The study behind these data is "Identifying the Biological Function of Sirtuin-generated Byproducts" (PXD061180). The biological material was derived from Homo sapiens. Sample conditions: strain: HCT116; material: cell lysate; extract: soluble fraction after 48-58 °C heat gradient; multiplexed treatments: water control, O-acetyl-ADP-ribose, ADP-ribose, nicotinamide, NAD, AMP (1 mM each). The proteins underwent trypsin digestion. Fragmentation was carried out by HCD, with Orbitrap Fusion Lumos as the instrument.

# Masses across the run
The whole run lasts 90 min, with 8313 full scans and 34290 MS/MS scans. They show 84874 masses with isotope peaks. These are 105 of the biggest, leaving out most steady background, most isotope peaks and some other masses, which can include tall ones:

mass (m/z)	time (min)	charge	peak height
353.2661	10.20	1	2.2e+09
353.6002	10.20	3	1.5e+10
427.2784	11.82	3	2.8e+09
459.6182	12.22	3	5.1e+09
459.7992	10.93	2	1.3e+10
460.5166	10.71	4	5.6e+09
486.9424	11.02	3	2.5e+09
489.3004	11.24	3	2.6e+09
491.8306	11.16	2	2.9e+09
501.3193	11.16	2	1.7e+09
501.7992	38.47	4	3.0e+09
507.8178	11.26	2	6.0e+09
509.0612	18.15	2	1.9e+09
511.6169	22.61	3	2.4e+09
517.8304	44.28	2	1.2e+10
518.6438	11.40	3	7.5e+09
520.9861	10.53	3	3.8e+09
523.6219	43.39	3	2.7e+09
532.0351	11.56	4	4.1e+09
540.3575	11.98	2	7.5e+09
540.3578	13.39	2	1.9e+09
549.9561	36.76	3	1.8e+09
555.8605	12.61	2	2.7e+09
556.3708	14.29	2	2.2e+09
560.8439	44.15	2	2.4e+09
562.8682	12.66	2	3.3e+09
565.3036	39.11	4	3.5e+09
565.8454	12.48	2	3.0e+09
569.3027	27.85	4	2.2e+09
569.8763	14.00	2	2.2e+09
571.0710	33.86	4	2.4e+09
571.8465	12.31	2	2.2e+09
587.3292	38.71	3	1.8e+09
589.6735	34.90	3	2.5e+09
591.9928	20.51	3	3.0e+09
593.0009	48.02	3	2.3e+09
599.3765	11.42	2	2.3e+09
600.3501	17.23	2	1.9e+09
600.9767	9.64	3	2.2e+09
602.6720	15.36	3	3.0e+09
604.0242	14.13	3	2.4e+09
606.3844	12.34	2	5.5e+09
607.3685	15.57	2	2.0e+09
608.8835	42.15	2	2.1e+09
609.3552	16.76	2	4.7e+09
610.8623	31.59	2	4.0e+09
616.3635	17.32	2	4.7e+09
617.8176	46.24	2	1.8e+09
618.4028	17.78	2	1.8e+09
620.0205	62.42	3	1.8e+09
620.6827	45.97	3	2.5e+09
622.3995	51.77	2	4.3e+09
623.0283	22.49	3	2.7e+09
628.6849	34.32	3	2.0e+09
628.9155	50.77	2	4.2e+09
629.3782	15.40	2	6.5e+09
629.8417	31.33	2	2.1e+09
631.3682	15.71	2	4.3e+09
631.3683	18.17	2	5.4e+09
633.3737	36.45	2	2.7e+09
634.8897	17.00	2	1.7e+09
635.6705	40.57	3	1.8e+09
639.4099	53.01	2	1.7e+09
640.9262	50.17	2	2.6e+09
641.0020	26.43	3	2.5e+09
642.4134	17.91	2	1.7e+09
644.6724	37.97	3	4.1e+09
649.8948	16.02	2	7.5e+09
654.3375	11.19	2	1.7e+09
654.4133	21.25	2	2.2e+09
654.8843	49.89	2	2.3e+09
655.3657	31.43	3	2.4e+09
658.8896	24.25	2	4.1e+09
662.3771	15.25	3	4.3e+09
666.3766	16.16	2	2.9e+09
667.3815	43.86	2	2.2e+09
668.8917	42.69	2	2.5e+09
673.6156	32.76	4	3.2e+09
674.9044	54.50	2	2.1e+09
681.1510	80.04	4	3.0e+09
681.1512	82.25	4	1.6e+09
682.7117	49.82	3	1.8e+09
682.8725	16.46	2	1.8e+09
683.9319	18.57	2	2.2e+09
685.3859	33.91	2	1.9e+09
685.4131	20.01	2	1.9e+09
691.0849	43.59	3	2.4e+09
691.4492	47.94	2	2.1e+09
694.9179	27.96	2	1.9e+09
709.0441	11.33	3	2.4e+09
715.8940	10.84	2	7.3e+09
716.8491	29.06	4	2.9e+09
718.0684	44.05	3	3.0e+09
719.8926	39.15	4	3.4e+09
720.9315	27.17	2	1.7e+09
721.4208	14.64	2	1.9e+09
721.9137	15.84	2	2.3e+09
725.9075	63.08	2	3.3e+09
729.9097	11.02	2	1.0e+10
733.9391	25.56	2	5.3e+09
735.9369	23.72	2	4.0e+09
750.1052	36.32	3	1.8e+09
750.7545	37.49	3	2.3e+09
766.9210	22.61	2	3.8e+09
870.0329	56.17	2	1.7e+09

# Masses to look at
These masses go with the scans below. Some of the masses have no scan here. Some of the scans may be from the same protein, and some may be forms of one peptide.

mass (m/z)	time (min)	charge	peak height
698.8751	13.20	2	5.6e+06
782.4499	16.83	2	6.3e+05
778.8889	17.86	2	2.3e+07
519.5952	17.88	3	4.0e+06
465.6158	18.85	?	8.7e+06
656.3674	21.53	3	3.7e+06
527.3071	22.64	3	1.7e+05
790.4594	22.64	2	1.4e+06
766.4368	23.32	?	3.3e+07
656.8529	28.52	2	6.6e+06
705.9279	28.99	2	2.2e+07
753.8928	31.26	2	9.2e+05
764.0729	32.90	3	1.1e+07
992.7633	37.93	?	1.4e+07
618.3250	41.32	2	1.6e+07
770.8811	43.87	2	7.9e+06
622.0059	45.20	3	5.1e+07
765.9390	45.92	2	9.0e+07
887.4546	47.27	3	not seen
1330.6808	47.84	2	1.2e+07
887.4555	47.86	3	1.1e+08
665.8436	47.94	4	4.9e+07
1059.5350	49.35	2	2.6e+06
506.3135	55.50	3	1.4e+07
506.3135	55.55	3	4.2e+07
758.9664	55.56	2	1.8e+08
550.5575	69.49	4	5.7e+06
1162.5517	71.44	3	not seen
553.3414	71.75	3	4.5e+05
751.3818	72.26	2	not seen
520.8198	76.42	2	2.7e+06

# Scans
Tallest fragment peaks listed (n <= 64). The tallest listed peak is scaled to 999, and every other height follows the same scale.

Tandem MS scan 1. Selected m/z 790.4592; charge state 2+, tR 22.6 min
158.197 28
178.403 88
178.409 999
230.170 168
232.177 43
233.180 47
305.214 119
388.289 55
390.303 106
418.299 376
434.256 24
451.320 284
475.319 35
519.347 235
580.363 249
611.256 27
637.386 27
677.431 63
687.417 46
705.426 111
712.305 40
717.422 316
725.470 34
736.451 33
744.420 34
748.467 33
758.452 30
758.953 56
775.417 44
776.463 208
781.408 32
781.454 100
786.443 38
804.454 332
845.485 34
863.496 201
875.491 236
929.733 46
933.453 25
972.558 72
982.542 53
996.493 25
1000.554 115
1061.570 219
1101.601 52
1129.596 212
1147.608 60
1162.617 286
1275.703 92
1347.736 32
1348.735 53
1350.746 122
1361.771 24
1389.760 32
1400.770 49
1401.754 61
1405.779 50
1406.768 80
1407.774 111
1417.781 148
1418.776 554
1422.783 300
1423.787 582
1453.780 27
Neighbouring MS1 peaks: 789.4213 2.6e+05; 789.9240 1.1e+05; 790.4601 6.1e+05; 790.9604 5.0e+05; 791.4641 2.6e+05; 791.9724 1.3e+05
Matches:
#1 (tmtpro)-LTWASHEK(tmtpro) | 0.99
Source protein: Protein S100-A9 (S100A9, P06702)
Ion assignments: intact tag 305.214, a1 390.303, b1 418.299, y1 451.320, b2 519.347, y2 580.363, a3 677.431, b3-H2O 687.417, b3 705.426, y3 717.422, a4 748.467, b4-H2O 758.452, b4 776.463, prec-H2O++ 781.454, y4-H2O 786.443, y4 804.454, b5-H2O 845.485, b5 863.496, y5 875.491, a6 972.558, b6-H2O 982.542, b6 1000.554, y6 1061.570, a7 1101.601, b7 1129.596, y7 1162.617

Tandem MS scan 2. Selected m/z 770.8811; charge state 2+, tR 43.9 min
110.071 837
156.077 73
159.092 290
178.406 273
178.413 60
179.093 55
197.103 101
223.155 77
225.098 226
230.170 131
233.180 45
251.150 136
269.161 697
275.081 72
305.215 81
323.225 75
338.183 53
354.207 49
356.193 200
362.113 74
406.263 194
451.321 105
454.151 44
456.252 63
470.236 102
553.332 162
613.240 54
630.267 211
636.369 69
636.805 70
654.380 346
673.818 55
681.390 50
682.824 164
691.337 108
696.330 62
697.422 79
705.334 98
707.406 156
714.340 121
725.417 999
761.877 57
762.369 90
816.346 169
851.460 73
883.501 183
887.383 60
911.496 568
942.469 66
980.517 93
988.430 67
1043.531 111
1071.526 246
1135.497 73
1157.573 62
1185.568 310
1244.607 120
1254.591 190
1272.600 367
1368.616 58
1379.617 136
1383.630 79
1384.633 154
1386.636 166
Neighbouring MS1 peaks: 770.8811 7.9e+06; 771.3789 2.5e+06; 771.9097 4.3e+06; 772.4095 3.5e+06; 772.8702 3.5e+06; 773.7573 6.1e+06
Matches:
#1 (tmtpro)-TFTAWC(cam)NSHL | 0.99
Source protein: Alpha-actinin-4 (ACTN4, O43707) (or a close relative)
Ion assignments: imm(H) 110.071, imm(W) 159.092, int. SH-CO 197.103, int. SH 225.098, y2-H2O 251.150, y2 269.161, int. C(cam)N 275.081, intact tag 305.215, y3-H2O 338.183, y3 356.193, int. C(cam)NS 362.113, b1 406.263, y4 470.236, b2 553.332, y5-NH3 613.240, y5 630.267, b3-H2O 636.369, b3 654.380, b9-H2O++ 696.330, a4 697.422, b9++ 705.334, b4-H2O 707.406, b4 725.417, prec-H2O++ 761.877, prec-NH3++ 762.369, y6 816.346, a5 883.501, y7 887.383, b5 911.496, y8 988.430, a6 1043.531, b6 1071.526, y9 1135.497, a7 1157.573, b7 1185.568, a8 1244.607, b8-H2O 1254.591, b8 1272.600

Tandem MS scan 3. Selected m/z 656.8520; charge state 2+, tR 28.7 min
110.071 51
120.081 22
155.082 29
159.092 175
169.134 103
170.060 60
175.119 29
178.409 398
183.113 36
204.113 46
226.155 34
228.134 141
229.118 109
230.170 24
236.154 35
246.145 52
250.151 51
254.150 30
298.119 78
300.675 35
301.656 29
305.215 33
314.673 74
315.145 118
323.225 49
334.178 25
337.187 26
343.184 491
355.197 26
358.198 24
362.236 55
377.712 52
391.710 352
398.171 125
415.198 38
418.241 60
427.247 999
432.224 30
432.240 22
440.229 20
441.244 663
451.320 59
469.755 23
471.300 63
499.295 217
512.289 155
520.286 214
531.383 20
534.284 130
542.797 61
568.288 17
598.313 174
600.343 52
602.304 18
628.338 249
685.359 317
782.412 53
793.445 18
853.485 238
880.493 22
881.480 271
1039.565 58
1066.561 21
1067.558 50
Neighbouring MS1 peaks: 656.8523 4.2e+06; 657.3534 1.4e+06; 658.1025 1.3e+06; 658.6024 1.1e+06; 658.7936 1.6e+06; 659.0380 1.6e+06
Matches:
#1 (tmtpro)-GHEGPVWQV | 0.99
Source protein: Protein SEC13 homolog (SEC13, P55735)
Ion assignments: imm(H) 110.071, int. GP 155.082, imm(W) 159.092, y2-H2O 228.134, y2-NH3 229.118, y2 246.145, int. GPV 254.150, intact tag 305.215, int. WQ 315.145, b4-H2O++ 334.178, b4++ 343.184, b1 362.236, b5++ 391.710, y3-NH3 415.198, y3 432.224, b6-H2O++ 432.240, int. GPVW 440.229, b6++ 441.244, a2 471.300, b2 499.295, b7++ 534.284, b8++ 598.313, a3 600.343, b3 628.338, b4 685.359, b5 782.412, a6 853.485, b6 881.480, a7 1039.565, b7 1067.558

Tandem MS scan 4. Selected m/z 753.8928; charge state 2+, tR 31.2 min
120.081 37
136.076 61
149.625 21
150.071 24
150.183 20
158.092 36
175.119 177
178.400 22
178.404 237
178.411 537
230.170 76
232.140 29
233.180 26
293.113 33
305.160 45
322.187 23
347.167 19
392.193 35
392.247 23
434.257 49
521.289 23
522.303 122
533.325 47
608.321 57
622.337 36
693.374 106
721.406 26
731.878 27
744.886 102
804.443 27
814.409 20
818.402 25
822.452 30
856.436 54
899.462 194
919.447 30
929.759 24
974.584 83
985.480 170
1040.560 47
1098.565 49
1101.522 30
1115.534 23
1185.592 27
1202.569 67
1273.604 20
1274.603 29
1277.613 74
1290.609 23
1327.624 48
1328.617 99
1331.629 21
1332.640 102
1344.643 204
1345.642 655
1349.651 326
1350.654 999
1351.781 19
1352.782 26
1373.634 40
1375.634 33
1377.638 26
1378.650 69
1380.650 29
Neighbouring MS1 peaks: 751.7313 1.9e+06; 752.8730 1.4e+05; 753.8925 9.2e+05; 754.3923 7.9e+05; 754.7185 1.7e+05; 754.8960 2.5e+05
Matches:
#1 (tmtpro)-TSDLTFAYER | 0.85
Source protein: Beta-hexosaminidase subunit alpha (HEXA, P06865)
Ion assignments: imm(F) 120.081, imm(Y) 136.076, y1-NH3 158.092, y1 175.119, b3 608.321, b4 721.406, prec-H2O++ 744.886, b5-H2O 804.443, b5 822.452, y7 899.462, b7 1040.560, y9 1101.522

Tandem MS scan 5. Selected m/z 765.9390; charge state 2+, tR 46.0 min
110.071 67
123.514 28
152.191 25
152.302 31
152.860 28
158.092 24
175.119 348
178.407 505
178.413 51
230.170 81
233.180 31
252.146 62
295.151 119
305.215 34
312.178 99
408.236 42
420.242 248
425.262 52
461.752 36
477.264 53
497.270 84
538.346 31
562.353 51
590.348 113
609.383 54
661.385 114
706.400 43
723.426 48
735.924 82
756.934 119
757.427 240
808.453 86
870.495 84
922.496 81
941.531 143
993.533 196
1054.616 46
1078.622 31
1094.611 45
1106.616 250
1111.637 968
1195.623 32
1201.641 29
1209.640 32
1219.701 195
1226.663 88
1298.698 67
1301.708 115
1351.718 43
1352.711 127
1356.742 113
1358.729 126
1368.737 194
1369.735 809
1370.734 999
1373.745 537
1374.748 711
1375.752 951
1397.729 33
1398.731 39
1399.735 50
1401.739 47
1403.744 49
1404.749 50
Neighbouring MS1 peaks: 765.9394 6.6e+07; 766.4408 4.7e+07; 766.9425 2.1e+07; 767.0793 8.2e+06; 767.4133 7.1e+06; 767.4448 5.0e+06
Matches:
#1 (tmtpro)-DGLAFNALIHR | 0.99
Source protein: Alpha-actinin-4 (ACTN4, O43707) (or a close relative)
Ion assignments: imm(H) 110.071, y1-NH3 158.092, y1 175.119, y2-NH3 295.151, intact tag 305.215, y2 312.178, y3-NH3 408.236, b1 420.242, y3 425.262, b2 477.264, y4 538.346, a3 562.353, b3 590.348, y5 609.383, b4 661.385, y6-NH3 706.400, y6 723.426, prec-H2O++ 756.934, prec-NH3++ 757.427, b5 808.453, y7 870.495, b6 922.496, y8 941.531, b7 993.533, y9 1054.616, a8 1078.622, y10-NH3 1094.611, b8 1106.616, y10 1111.637, b9 1219.701

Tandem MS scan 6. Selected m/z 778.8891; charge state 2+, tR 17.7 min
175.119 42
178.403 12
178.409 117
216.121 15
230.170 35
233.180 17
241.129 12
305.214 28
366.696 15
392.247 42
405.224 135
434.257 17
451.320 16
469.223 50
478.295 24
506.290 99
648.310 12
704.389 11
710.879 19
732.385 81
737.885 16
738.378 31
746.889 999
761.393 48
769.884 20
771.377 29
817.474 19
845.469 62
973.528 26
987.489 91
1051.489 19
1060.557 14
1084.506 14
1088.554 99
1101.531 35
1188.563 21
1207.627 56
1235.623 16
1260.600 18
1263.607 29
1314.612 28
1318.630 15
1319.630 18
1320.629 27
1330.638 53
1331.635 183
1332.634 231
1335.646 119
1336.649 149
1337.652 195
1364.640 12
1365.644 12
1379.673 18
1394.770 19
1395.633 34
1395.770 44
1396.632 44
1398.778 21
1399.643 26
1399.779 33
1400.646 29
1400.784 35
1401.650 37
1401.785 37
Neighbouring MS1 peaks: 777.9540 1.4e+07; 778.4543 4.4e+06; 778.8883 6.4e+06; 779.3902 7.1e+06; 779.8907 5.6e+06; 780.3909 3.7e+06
Matches:
#1 (tmtpro)-SNPEIQDFM(ox)R | 0.99
Source protein: Beta-hexosaminidase subunit alpha (HEXA, P06865)
Ion assignments: y1 175.119, intact tag 305.214, b1 392.247, y3-CH4SO 405.224, y3 469.223, a2 478.295, b2 506.290, y5-CH4SO 648.310, a4 704.389, b4 732.385, prec-CH4SO++ 746.889, y6-CH4SO 761.393, prec-H2O++ 769.884, a5 817.474, b5 845.469, b6 973.528, y8-CH4SO 987.489, y8 1051.489, a7 1060.557, b7 1088.554, y9-CH4SO 1101.531, a8 1207.627, b8 1235.623, b9-H2O 1364.640, b9-NH3 1365.644

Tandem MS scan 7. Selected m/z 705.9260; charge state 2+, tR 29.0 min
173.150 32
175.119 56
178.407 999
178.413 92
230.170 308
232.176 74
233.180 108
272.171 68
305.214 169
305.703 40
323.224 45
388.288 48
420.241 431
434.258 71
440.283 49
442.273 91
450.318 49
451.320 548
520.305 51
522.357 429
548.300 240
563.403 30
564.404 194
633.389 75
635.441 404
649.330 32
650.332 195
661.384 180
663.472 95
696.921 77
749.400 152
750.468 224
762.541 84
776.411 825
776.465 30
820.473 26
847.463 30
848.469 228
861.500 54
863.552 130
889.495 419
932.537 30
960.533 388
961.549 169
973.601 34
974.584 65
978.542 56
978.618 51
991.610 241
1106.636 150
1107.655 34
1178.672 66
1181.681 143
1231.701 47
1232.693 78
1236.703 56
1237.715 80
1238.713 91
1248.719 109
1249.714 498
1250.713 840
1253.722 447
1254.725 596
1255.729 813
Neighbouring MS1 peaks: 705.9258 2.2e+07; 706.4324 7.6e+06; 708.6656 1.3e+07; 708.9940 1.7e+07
Matches:
#1 (tmtpro)-DQLDIAK(tmtpro) | 0.99
Source protein: Tetratricopeptide repeat protein 27 (TTC27, Q6P3X3)
Ion assignments: intact tag 305.214, b1 420.241, y1 451.320, a2 520.305, y2 522.357, b2 548.300, a3 633.389, y3 635.441, b3 661.384, prec-H2O++ 696.921, y4 750.468, b4 776.411, a5 861.500, y5 863.552, b5 889.495, a6 932.537, b6 960.533, y6-H2O 973.601, y6-NH3 974.584, y6 991.610

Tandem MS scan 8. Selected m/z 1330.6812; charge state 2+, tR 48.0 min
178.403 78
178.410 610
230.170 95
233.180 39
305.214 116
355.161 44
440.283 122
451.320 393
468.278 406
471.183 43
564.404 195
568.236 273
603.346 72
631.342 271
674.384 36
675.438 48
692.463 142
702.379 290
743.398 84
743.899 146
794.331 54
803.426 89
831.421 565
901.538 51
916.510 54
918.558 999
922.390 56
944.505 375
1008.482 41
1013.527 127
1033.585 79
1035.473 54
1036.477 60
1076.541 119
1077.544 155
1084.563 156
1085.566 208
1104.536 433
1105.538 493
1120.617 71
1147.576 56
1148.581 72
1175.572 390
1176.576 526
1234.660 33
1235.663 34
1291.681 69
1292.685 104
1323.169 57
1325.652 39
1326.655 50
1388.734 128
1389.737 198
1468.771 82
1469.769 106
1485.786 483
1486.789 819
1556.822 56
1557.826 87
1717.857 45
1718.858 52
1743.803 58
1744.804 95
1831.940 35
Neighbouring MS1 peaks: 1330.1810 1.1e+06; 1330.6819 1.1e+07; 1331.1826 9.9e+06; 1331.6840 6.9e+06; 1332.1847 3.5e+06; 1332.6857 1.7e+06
Matches:
#1 (tmtpro)-YYAELC(cam)APPGNSDPEQLK(tmtpro) | 0.99
Source protein: Phosphopentomutase (PGM2, Q96G03)
Ion assignments: intact tag 305.214, int. PEQ 355.161, a1 440.283, y1 451.320, b1 468.278, int. PGNSD 471.183, y2 564.404, int. PPGNSD 568.236, a2 603.346, b2 631.342, a3 674.384, y3-NH3 675.438, y3 692.463, b3 702.379, y11++ 743.398, y11++ isotope 743.899, a4 803.426, b4 831.421, y5-NH3 901.538, a5 916.510, y5 918.558, b5 944.505, y6 1033.585, a6 1076.541, a6 isotope 1077.544, b6 1104.536, b6 isotope 1105.538, y7 1120.617, a7 1147.576, a7 isotope 1148.581, b7 1175.572, b7 isotope 1176.576, y8 1234.660, y8 isotope 1235.663, y9 1291.681, y9 isotope 1292.685, y10 1388.734, y10 isotope 1389.737, y11-NH3 1468.771, y11-NH3 isotope 1469.769, y11 1485.786, y11 isotope 1486.789, y12 1556.822, y12 isotope 1557.826

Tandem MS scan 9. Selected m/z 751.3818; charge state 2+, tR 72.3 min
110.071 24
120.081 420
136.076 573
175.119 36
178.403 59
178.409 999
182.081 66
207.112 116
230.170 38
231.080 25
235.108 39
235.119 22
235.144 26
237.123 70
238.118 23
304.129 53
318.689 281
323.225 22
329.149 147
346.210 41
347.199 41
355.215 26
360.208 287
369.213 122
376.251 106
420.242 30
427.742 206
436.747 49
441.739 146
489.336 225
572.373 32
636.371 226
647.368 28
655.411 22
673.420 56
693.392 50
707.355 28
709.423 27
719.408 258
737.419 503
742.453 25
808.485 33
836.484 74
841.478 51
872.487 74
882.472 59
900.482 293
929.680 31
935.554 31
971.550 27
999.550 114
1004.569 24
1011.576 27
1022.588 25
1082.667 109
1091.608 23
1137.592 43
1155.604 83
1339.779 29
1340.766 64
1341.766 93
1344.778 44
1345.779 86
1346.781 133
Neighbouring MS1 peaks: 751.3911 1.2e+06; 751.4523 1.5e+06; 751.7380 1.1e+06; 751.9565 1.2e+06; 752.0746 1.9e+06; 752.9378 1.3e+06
Matches:
#1 (tmtpro)-AIM(ox)TYVSSFY | 0.99
Source protein: Alpha-actinin-4 (ACTN4, O43707) (or a close relative)
Ion assignments: imm(F) 120.081, imm(Y) 136.076, y1 182.081, int. SF-CO 207.112, int. SF 235.108, y2 329.149, b1 376.251, b2 489.336, b3-CH4SO 572.373, b3 636.371, b4-CH4SO 673.420, a4 709.423, b4-H2O 719.408, b4 737.419, b5-CH4SO 836.484, a5 872.487, b5-H2O 882.472, b5 900.482, b6-CH4SO 935.554, a6 971.550, b6 999.550, b7-CH4SO 1022.588, b8-H2O 1155.604

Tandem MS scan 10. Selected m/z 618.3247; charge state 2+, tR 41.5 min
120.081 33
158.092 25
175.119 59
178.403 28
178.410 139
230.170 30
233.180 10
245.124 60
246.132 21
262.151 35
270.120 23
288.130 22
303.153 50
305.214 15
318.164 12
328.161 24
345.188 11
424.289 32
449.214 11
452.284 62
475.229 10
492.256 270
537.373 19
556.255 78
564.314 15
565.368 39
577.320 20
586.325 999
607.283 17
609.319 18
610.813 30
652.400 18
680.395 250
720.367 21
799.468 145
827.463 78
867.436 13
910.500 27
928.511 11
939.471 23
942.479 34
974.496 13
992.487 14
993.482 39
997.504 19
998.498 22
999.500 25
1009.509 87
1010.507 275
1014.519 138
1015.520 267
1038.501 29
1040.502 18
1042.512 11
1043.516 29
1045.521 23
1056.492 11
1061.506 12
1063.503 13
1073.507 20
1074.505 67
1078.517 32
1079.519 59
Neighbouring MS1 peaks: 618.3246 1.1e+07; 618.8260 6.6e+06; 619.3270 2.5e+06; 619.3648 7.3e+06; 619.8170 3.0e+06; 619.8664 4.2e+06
Matches:
#1 (tmtpro)-FIDFM(ox)SR | 0.99
Source protein: Alpha-actinin-4 (ACTN4, O43707) (or a close relative)
Ion assignments: imm(F) 120.081, y1-NH3 158.092, y1 175.119, y2-NH3 245.124, y2 262.151, y4-NH3++ 270.120, intact tag 305.214, y3-CH4SO 345.188, a1 424.289, b1 452.284, y4-CH4SO 492.256, a2 537.373, y4 556.255, b2 565.368, prec-CH4SO++ 586.325, y5-CH4SO 607.283, prec-H2O++ 609.319, a3 652.400, b3 680.395, y6-CH4SO 720.367, a4 799.468, b4 827.463, b5-CH4SO 910.500, b5 974.496, b6-H2O 1043.516

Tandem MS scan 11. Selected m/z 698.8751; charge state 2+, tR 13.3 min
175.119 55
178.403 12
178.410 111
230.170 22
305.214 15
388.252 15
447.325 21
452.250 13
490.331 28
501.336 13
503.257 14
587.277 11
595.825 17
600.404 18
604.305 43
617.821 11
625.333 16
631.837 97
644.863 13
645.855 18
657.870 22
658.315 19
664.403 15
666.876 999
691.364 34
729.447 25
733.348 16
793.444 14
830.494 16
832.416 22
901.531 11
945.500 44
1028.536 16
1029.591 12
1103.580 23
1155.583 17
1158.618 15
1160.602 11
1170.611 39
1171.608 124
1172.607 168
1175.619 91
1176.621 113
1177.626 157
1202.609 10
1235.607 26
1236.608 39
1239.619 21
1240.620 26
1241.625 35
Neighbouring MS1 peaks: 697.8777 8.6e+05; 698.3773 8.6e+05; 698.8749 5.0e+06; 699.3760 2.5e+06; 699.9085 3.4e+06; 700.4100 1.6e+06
Matches:
#1 (tmtpro)-M(ox)LVETAQER | 0.90
Source protein: Presenilin-1 (PSEN1, P49768) (or a close relative)
Ion assignments: y1 175.119, intact tag 305.214, b1 452.250, b2-CH4SO 501.336, y4 503.257, y5-NH3 587.277, b3-CH4SO 600.404, y5 604.305, b3 664.403, prec-CH4SO++ 666.876, b4-CH4SO 729.447, y6 733.348, b4 793.444, b5-CH4SO 830.494, y7 832.416, b6-CH4SO 901.531, y8 945.500, b7-CH4SO 1029.591

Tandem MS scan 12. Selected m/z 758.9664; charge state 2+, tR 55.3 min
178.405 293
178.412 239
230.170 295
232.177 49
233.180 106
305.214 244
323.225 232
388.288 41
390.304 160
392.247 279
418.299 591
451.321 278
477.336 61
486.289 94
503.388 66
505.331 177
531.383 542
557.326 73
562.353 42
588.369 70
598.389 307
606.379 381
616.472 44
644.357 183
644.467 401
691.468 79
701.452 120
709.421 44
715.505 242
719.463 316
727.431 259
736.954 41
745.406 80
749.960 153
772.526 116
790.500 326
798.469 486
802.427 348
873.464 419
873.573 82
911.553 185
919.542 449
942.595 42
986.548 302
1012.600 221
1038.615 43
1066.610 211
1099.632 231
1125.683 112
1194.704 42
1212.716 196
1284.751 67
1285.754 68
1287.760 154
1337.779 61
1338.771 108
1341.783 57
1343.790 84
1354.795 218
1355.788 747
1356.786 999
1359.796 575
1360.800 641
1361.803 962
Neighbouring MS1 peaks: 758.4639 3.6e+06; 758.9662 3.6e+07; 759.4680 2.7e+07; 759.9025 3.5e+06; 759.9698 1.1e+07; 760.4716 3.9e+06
Matches:
#1 (tmtpro)-SLTIAEFK(tmtpro) | 0.99
Source protein: Tubulin-folding cofactor B (TBCB, Q99426)
Ion assignments: intact tag 305.214, b1 392.247, y1 451.321, a2 477.336, b2 505.331, b3-H2O 588.369, y2 598.389, b3 606.379, a4 691.468, b4-H2O 701.452, y3-H2O 709.421, b4 719.463, y3 727.431, prec-H2O++ 749.960, b5 790.500, y4 798.469, y5 911.553, b6 919.542, y6 1012.600, a7 1038.615, b7 1066.610, y7 1125.683

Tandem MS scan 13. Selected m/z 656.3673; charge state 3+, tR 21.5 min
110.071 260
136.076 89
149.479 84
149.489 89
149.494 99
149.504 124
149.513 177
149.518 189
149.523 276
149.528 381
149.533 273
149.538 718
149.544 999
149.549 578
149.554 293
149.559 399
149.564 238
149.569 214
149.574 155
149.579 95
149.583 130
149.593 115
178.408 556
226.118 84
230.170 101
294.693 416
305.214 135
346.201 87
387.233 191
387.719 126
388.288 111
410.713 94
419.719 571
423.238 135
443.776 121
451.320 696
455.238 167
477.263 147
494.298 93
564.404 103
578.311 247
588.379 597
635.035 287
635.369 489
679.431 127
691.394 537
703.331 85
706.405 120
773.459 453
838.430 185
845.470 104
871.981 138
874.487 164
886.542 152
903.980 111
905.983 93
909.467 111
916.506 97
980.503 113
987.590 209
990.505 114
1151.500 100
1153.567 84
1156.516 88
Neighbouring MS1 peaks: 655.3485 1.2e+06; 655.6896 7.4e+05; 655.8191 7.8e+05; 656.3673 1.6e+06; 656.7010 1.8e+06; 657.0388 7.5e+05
Matches:
#1 (tmtpro)-GDTLM(ox)AATLGQHK(tmtpro) | 0.99
Source protein: N-acetylgalactosamine-6-sulfatase (GALNS, P34059)
Ion assignments: imm(H) 110.071, y2++ 294.693, intact tag 305.214, y4++ 387.233, y5++ 443.776, y1 451.320, b2 477.263, y6++ 494.298, b3 578.311, y2 588.379, prec-CH4SO+++ 635.035, prec-CH4SO+++ isotope 635.369, b4 691.394, y4 773.459, b5 838.430, b6-CH4SO 845.470, y5 886.542, b6 909.467, b7-CH4SO 916.506, b7 980.503, y6 987.590

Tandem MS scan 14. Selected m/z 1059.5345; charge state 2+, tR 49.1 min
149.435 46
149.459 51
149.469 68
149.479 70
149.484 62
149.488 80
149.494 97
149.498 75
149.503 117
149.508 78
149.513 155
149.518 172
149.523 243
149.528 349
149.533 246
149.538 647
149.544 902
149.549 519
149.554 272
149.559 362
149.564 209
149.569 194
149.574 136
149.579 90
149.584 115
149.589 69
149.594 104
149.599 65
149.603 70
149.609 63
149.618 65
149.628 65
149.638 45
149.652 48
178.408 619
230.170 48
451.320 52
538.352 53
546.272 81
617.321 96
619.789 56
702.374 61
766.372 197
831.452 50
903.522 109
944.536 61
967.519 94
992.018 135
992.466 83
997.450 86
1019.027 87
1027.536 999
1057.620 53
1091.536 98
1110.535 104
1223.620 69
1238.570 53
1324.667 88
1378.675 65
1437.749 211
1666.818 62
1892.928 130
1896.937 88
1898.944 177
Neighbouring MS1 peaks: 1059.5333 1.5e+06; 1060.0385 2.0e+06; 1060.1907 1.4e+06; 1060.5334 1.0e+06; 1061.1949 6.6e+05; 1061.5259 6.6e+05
Matches:
#1 (tmtpro)-M(ox)NDLTIIQTTQGFC(cam)R | 0.90
Source protein: Phosphopentomutase (PGM2, Q96G03)
Ion assignments: b3-CH4SO 617.321, b5-CH4SO 831.452, b6-CH4SO 944.536, y8 997.450, prec-CH4SO++ 1027.536, b7-CH4SO 1057.620, y9 1110.535, y10 1223.620, y11 1324.667, y12 1437.749, y14 1666.818

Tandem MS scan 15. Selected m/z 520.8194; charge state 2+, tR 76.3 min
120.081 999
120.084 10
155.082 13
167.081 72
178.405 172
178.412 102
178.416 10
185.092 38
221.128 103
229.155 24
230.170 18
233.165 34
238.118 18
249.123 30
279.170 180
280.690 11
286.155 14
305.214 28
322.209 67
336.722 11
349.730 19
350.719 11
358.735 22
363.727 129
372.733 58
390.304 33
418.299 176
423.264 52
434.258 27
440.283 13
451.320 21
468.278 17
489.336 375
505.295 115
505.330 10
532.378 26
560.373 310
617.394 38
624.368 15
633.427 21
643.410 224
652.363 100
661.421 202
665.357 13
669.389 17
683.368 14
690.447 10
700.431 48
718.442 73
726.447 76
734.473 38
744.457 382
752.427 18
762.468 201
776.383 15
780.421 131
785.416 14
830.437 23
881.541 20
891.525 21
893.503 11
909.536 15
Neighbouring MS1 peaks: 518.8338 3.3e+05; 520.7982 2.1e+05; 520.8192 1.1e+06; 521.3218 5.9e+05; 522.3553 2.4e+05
Matches:
#1 (tmtpro)-LAATTFI | 0.98
Source protein: Phosphopentomutase (PGM2, Q96G03)
Ion assignments: imm(F) 120.081, int. TF-CO 221.128, int. TF 249.123, y2 279.170, intact tag 305.214, a1 390.304, b1 418.299, b2 489.336, a3 532.378, b3 560.373, a4 633.427, b4-H2O 643.410, b4 661.421, a5 734.473, b5-H2O 744.457, b5 762.468, a6 881.541, b6-H2O 891.525, b6 909.536

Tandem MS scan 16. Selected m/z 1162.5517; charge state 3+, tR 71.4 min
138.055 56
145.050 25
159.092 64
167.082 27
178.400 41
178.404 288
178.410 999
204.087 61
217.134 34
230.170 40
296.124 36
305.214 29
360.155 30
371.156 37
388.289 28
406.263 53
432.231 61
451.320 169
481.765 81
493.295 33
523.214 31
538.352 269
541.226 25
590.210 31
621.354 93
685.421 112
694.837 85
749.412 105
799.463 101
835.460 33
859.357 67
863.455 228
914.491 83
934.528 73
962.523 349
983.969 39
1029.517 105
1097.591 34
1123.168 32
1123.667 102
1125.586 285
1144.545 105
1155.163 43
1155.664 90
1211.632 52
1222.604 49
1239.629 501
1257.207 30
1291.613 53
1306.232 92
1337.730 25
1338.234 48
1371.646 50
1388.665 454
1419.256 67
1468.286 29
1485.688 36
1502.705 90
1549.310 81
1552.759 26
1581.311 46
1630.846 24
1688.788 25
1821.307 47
Matches:
#1 (tmtpro)-TSQQNVYNPSEGSTWNPFDDDNFSK(tmtpro) | 0.99
Source protein: AP2-associated protein kinase 1 (AAK1, Q2M2I8)
Ion assignments: imm(W) 159.092, intact tag 305.214, int. PFD 360.155, int. PSEG 371.156, b1 406.263, y1 451.320, b2 493.295, y2 538.352, int. PFDDD 590.210, b3 621.354, y3 685.421, y9++ 694.837, b4 749.412, y4 799.463, a5 835.460, b5 863.455, y5 914.491, a6 934.528, b6 962.523, y6 1029.517, a7 1097.591, b7 1125.586, y7 1144.545, a8 1211.632, b8-NH3 1222.604, b8 1239.629, y8 1291.613, y9-NH3 1371.646, y9 1388.665, y10-NH3 1485.688, y10 1502.705, b11 1552.759, y11 1688.788

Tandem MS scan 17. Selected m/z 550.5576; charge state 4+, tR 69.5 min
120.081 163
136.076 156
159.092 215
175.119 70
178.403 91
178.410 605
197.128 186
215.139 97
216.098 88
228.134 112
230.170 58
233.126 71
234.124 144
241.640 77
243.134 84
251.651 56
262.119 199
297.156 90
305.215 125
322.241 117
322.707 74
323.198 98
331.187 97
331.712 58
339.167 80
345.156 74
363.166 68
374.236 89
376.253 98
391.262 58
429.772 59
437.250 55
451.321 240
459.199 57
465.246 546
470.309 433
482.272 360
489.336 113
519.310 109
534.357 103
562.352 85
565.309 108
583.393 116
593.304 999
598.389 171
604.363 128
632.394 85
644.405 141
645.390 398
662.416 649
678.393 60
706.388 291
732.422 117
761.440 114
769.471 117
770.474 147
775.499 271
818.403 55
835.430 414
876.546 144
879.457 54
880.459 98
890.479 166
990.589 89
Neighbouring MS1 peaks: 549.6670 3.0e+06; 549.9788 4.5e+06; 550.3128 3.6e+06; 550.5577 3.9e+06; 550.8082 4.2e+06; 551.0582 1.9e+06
Matches:
#1 (tmtpro)-C(cam)QLEINFNTLQT(-h2o)K(tmtpro) | 0.90
Source protein: Alpha-actinin-4 (ACTN4, O43707) (or a close relative)
Ion assignments: imm(F) 120.081, int. TL-H2O 197.128, int. TL 215.139, int. NT 216.098, int. IN 228.134, int. NF-CO 234.124, int. LE 243.134, int. NF 262.119, intact tag 305.215, y3-H2O++ 322.707, y3-NH3++ 323.198, y3++ 331.712, int. FNT-H2O 345.156, int. FNT 363.166, y5-H2O++ 429.772, a1 437.250, y1 451.321, b1 465.246, y2 534.357, a2 565.309, b2 593.304, y3-H2O 644.405, y3-NH3 645.390, y3 662.416, a3 678.393, b3 706.388, y4 775.499, b4-NH3 818.403, b4 835.430, y5 876.546, y6 990.589

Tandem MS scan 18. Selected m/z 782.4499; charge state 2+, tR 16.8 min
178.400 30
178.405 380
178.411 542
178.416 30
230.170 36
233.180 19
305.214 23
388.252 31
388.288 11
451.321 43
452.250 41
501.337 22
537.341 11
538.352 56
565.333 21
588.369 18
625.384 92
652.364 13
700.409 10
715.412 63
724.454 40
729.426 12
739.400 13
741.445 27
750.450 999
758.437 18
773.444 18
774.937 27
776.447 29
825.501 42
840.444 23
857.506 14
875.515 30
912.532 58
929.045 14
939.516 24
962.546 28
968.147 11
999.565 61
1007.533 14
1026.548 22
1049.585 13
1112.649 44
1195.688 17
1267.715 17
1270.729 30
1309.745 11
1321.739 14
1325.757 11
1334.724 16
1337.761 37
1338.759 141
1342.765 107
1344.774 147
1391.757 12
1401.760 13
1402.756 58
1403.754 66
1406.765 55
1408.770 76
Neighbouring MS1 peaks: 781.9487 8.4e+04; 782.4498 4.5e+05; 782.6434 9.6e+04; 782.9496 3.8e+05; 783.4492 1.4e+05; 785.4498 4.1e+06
Matches:
#1 (tmtpro)-M(ox)LSSTVSSK(tmtpro) | 0.99
Source protein: Phosphopentomutase (PGM2, Q96G03)
Ion assignments: intact tag 305.214, y1 451.321, b1 452.250, b2-CH4SO 501.337, a2 537.341, y2 538.352, b2 565.333, b3-CH4SO 588.369, y3 625.384, b3 652.364, y4 724.454, b4 739.400, prec-CH4SO++ 750.450, prec-H2O++ 773.444, b5-CH4SO 776.447, y5 825.501, b5 840.444, b6-CH4SO 875.515, y6 912.532, b6 939.516, b7-CH4SO 962.546, y7 999.565, b7 1026.548, b8-CH4SO 1049.585, y8 1112.649

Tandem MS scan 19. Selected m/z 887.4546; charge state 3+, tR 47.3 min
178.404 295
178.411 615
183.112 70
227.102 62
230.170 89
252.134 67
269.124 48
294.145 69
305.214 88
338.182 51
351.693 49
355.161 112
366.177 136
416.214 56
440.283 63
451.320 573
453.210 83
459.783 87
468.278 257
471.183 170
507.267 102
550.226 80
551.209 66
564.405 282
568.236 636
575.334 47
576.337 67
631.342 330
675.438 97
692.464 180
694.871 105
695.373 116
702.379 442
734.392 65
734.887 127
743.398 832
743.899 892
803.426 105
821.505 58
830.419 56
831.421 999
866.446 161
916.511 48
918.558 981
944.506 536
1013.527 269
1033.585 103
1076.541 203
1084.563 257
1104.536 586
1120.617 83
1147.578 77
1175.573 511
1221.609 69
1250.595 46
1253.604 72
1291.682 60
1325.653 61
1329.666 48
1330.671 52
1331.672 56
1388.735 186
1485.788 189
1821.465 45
The same neutral mass as scan 8, at another charge. The peaks in common include scan 8's y3, y5, y6, y7, y9, y10, y11 and y11++.
Matches:
#1 (tmtpro)-YYAELC(cam)APPGNSDPEQLK(tmtpro) | 0.99
Source protein: Phosphopentomutase (PGM2, Q96G03)
Ion assignments: int. PE 227.102, int. PPG 252.134, int. PGN 269.124, intact tag 305.214, int. PEQ 355.161, int. PPGN 366.177, a1 440.283, y1 451.320, int. PPGNS 453.210, y5++ 459.783, b1 468.278, int. PGNSD 471.183, y2 564.405, int. PPGNSD 568.236, b2 631.342, y3-NH3 675.438, y3 692.464, y10++ 694.871, y10++ isotope 695.373, b3 702.379, y11-H2O++ 734.392, y11-NH3++ 734.887, y11++ 743.398, y11++ isotope 743.899, a4 803.426, y4 821.505, b4 831.421, a5 916.511, y5 918.558, b5 944.506, y6 1033.585, a6 1076.541, b6 1104.536, y7 1120.617, a7 1147.578, b7 1175.573, y9 1291.682, y10 1388.735, y11 1485.788

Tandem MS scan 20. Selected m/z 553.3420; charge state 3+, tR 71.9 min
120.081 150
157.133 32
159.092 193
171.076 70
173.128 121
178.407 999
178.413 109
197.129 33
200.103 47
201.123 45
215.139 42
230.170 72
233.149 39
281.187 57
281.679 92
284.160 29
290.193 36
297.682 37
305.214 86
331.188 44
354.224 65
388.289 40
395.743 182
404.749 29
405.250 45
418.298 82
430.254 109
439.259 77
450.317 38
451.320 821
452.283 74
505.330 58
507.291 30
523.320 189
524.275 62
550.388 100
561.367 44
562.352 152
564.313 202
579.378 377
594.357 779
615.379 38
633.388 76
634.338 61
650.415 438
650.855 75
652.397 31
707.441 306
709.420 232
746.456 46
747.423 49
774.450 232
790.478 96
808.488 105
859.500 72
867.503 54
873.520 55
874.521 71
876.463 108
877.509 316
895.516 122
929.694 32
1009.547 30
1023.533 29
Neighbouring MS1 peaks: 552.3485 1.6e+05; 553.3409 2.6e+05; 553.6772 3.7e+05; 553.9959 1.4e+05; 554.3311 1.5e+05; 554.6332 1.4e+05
Matches:
#1 (tmtpro)-FAALTSIAQK(tmtpro) | 0.99
Source protein: Cytosolic Fe-S cluster assembly factor NUBP2 (NUBP2, Q9Y5Y2)
Ion assignments: imm(F) 120.081, int. SI-CO 173.128, int. LT-H2O 197.129, int. AQ 200.103, int. SI 201.123, int. LT 215.139, y2-NH3++ 281.679, y2++ 290.193, intact tag 305.214, y1 451.320, b1 452.283, b2 523.320, y2-H2O 561.367, y2-NH3 562.352, y2 579.378, b3 594.357, y3-NH3 633.388, y3 650.415, b4 707.441, b5-H2O 790.478, b5 808.488, b6-H2O 877.509, b6 895.516

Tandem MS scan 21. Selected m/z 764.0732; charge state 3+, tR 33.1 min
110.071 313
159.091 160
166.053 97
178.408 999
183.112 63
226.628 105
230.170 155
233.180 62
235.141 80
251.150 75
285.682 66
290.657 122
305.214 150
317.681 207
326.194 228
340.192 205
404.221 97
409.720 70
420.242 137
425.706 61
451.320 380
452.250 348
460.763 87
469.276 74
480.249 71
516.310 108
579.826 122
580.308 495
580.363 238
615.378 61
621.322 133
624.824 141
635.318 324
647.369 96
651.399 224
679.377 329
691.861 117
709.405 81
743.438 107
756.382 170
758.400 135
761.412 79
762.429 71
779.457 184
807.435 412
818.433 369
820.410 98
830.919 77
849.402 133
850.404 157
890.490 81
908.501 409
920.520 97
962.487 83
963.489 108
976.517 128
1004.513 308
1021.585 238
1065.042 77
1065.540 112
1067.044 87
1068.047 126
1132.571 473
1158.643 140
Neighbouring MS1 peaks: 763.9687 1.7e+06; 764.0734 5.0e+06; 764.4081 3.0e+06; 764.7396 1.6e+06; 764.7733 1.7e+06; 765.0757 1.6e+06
Matches:
#1 (tmtpro)-DINNGWQHLEQAEK(tmtpro) | 0.99
Source protein: Alpha-actinin-4 (ACTN4, O43707)
Ion assignments: imm(H) 110.071, imm(W) 159.091, int. HL 251.150, intact tag 305.214, b1 420.242, y1 451.320, y7++ 579.826, y2 580.363, b8++ 635.318, b3 647.369, y3 651.399, b9++ 691.861, b10++ 756.382, prec-NH3+++ 758.400, b4 761.412, y4-NH3 762.429, y4 779.457, b5 818.433, b11++ 820.410, y5-H2O 890.490, y5 908.501, a6 976.517, b6 1004.513, y6 1021.585, b7 1132.571, y7 1158.643

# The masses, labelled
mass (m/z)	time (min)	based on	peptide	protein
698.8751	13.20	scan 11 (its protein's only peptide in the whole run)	(tmtpro)-M(ox)LVETAQER	PSEN1 (or a close relative) (rests on one peptide)
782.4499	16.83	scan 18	(tmtpro)-M(ox)LSSTVSSK(tmtpro)	PGM2
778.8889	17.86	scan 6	(tmtpro)-SNPEIQDFM(ox)R	HEXA
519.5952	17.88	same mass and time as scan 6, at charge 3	(tmtpro)-SNPEIQDFM(ox)R	HEXA
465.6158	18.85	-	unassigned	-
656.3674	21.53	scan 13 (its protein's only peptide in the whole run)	(tmtpro)-GDTLM(ox)AATLGQHK(tmtpro)	GALNS (rests on one peptide)
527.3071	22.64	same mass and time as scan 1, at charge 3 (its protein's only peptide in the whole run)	(tmtpro)-LTWASHEK(tmtpro)	S100A9 (rests on one peptide)
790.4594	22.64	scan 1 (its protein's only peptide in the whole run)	(tmtpro)-LTWASHEK(tmtpro)	S100A9 (rests on one peptide)
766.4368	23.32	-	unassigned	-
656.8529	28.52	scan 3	(tmtpro)-GHEGPVWQV	SEC13
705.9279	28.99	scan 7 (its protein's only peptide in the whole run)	(tmtpro)-DQLDIAK(tmtpro)	TTC27 (rests on one peptide)
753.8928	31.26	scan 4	(tmtpro)-TSDLTFAYER	HEXA
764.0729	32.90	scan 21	(tmtpro)-DINNGWQHLEQAEK(tmtpro)	ACTN4
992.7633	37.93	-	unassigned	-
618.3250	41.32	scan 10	(tmtpro)-FIDFM(ox)SR	ACTN4 (or a close relative)
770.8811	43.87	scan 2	(tmtpro)-TFTAWC(cam)NSHL	ACTN4 (or a close relative)
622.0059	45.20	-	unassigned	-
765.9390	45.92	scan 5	(tmtpro)-DGLAFNALIHR	ACTN4 (or a close relative)
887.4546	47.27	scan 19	(tmtpro)-YYAELC(cam)APPGNSDPEQLK(tmtpro)	PGM2
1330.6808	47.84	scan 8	(tmtpro)-YYAELC(cam)APPGNSDPEQLK(tmtpro)	PGM2
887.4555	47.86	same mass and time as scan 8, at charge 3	(tmtpro)-YYAELC(cam)APPGNSDPEQLK(tmtpro)	PGM2
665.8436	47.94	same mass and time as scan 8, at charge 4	(tmtpro)-YYAELC(cam)APPGNSDPEQLK(tmtpro)	PGM2
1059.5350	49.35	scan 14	(tmtpro)-M(ox)NDLTIIQTTQGFC(cam)R	PGM2
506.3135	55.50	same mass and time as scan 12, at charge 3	(tmtpro)-SLTIAEFK(tmtpro)	TBCB
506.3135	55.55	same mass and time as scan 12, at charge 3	(tmtpro)-SLTIAEFK(tmtpro)	TBCB
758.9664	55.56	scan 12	(tmtpro)-SLTIAEFK(tmtpro)	TBCB
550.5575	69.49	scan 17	(tmtpro)-C(cam)QLEINFNTLQT(-h2o)K(tmtpro)	ACTN4 (or a close relative)
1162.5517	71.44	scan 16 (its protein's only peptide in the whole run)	(tmtpro)-TSQQNVYNPSEGSTWNPFDDDNFSK(tmtpro)	AAK1 (rests on one peptide)
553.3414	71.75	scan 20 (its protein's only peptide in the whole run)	(tmtpro)-FAALTSIAQK(tmtpro)	NUBP2 (rests on one peptide)
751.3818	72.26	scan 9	(tmtpro)-AIM(ox)TYVSSFY	ACTN4 (or a close relative)
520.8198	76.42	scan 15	(tmtpro)-LAATTFI	PGM2

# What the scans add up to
- Scans 2, 5, 9, 10, 17 and 21: 6 peptides of Alpha-actinin-4 (ACTN4, O43707). These scans cover residues 55-64, 194-204, 256-265, 351-363, 382-395 and 831-837 of its 911 residues. 5 of the peptides could also come from a close relative.
- Scans 4 and 6: 2 peptides of Beta-hexosaminidase subunit alpha (HEXA, P06865). These scans cover residues 331-340 and 490-499 of its 529 residues.
- Scans 8, 14, 15, 18 and 19: 4 peptides of Phosphopentomutase (PGM2, Q96G03). These scans cover residues 73-87, 123-129, 374-382 and 568-585 of its 612 residues.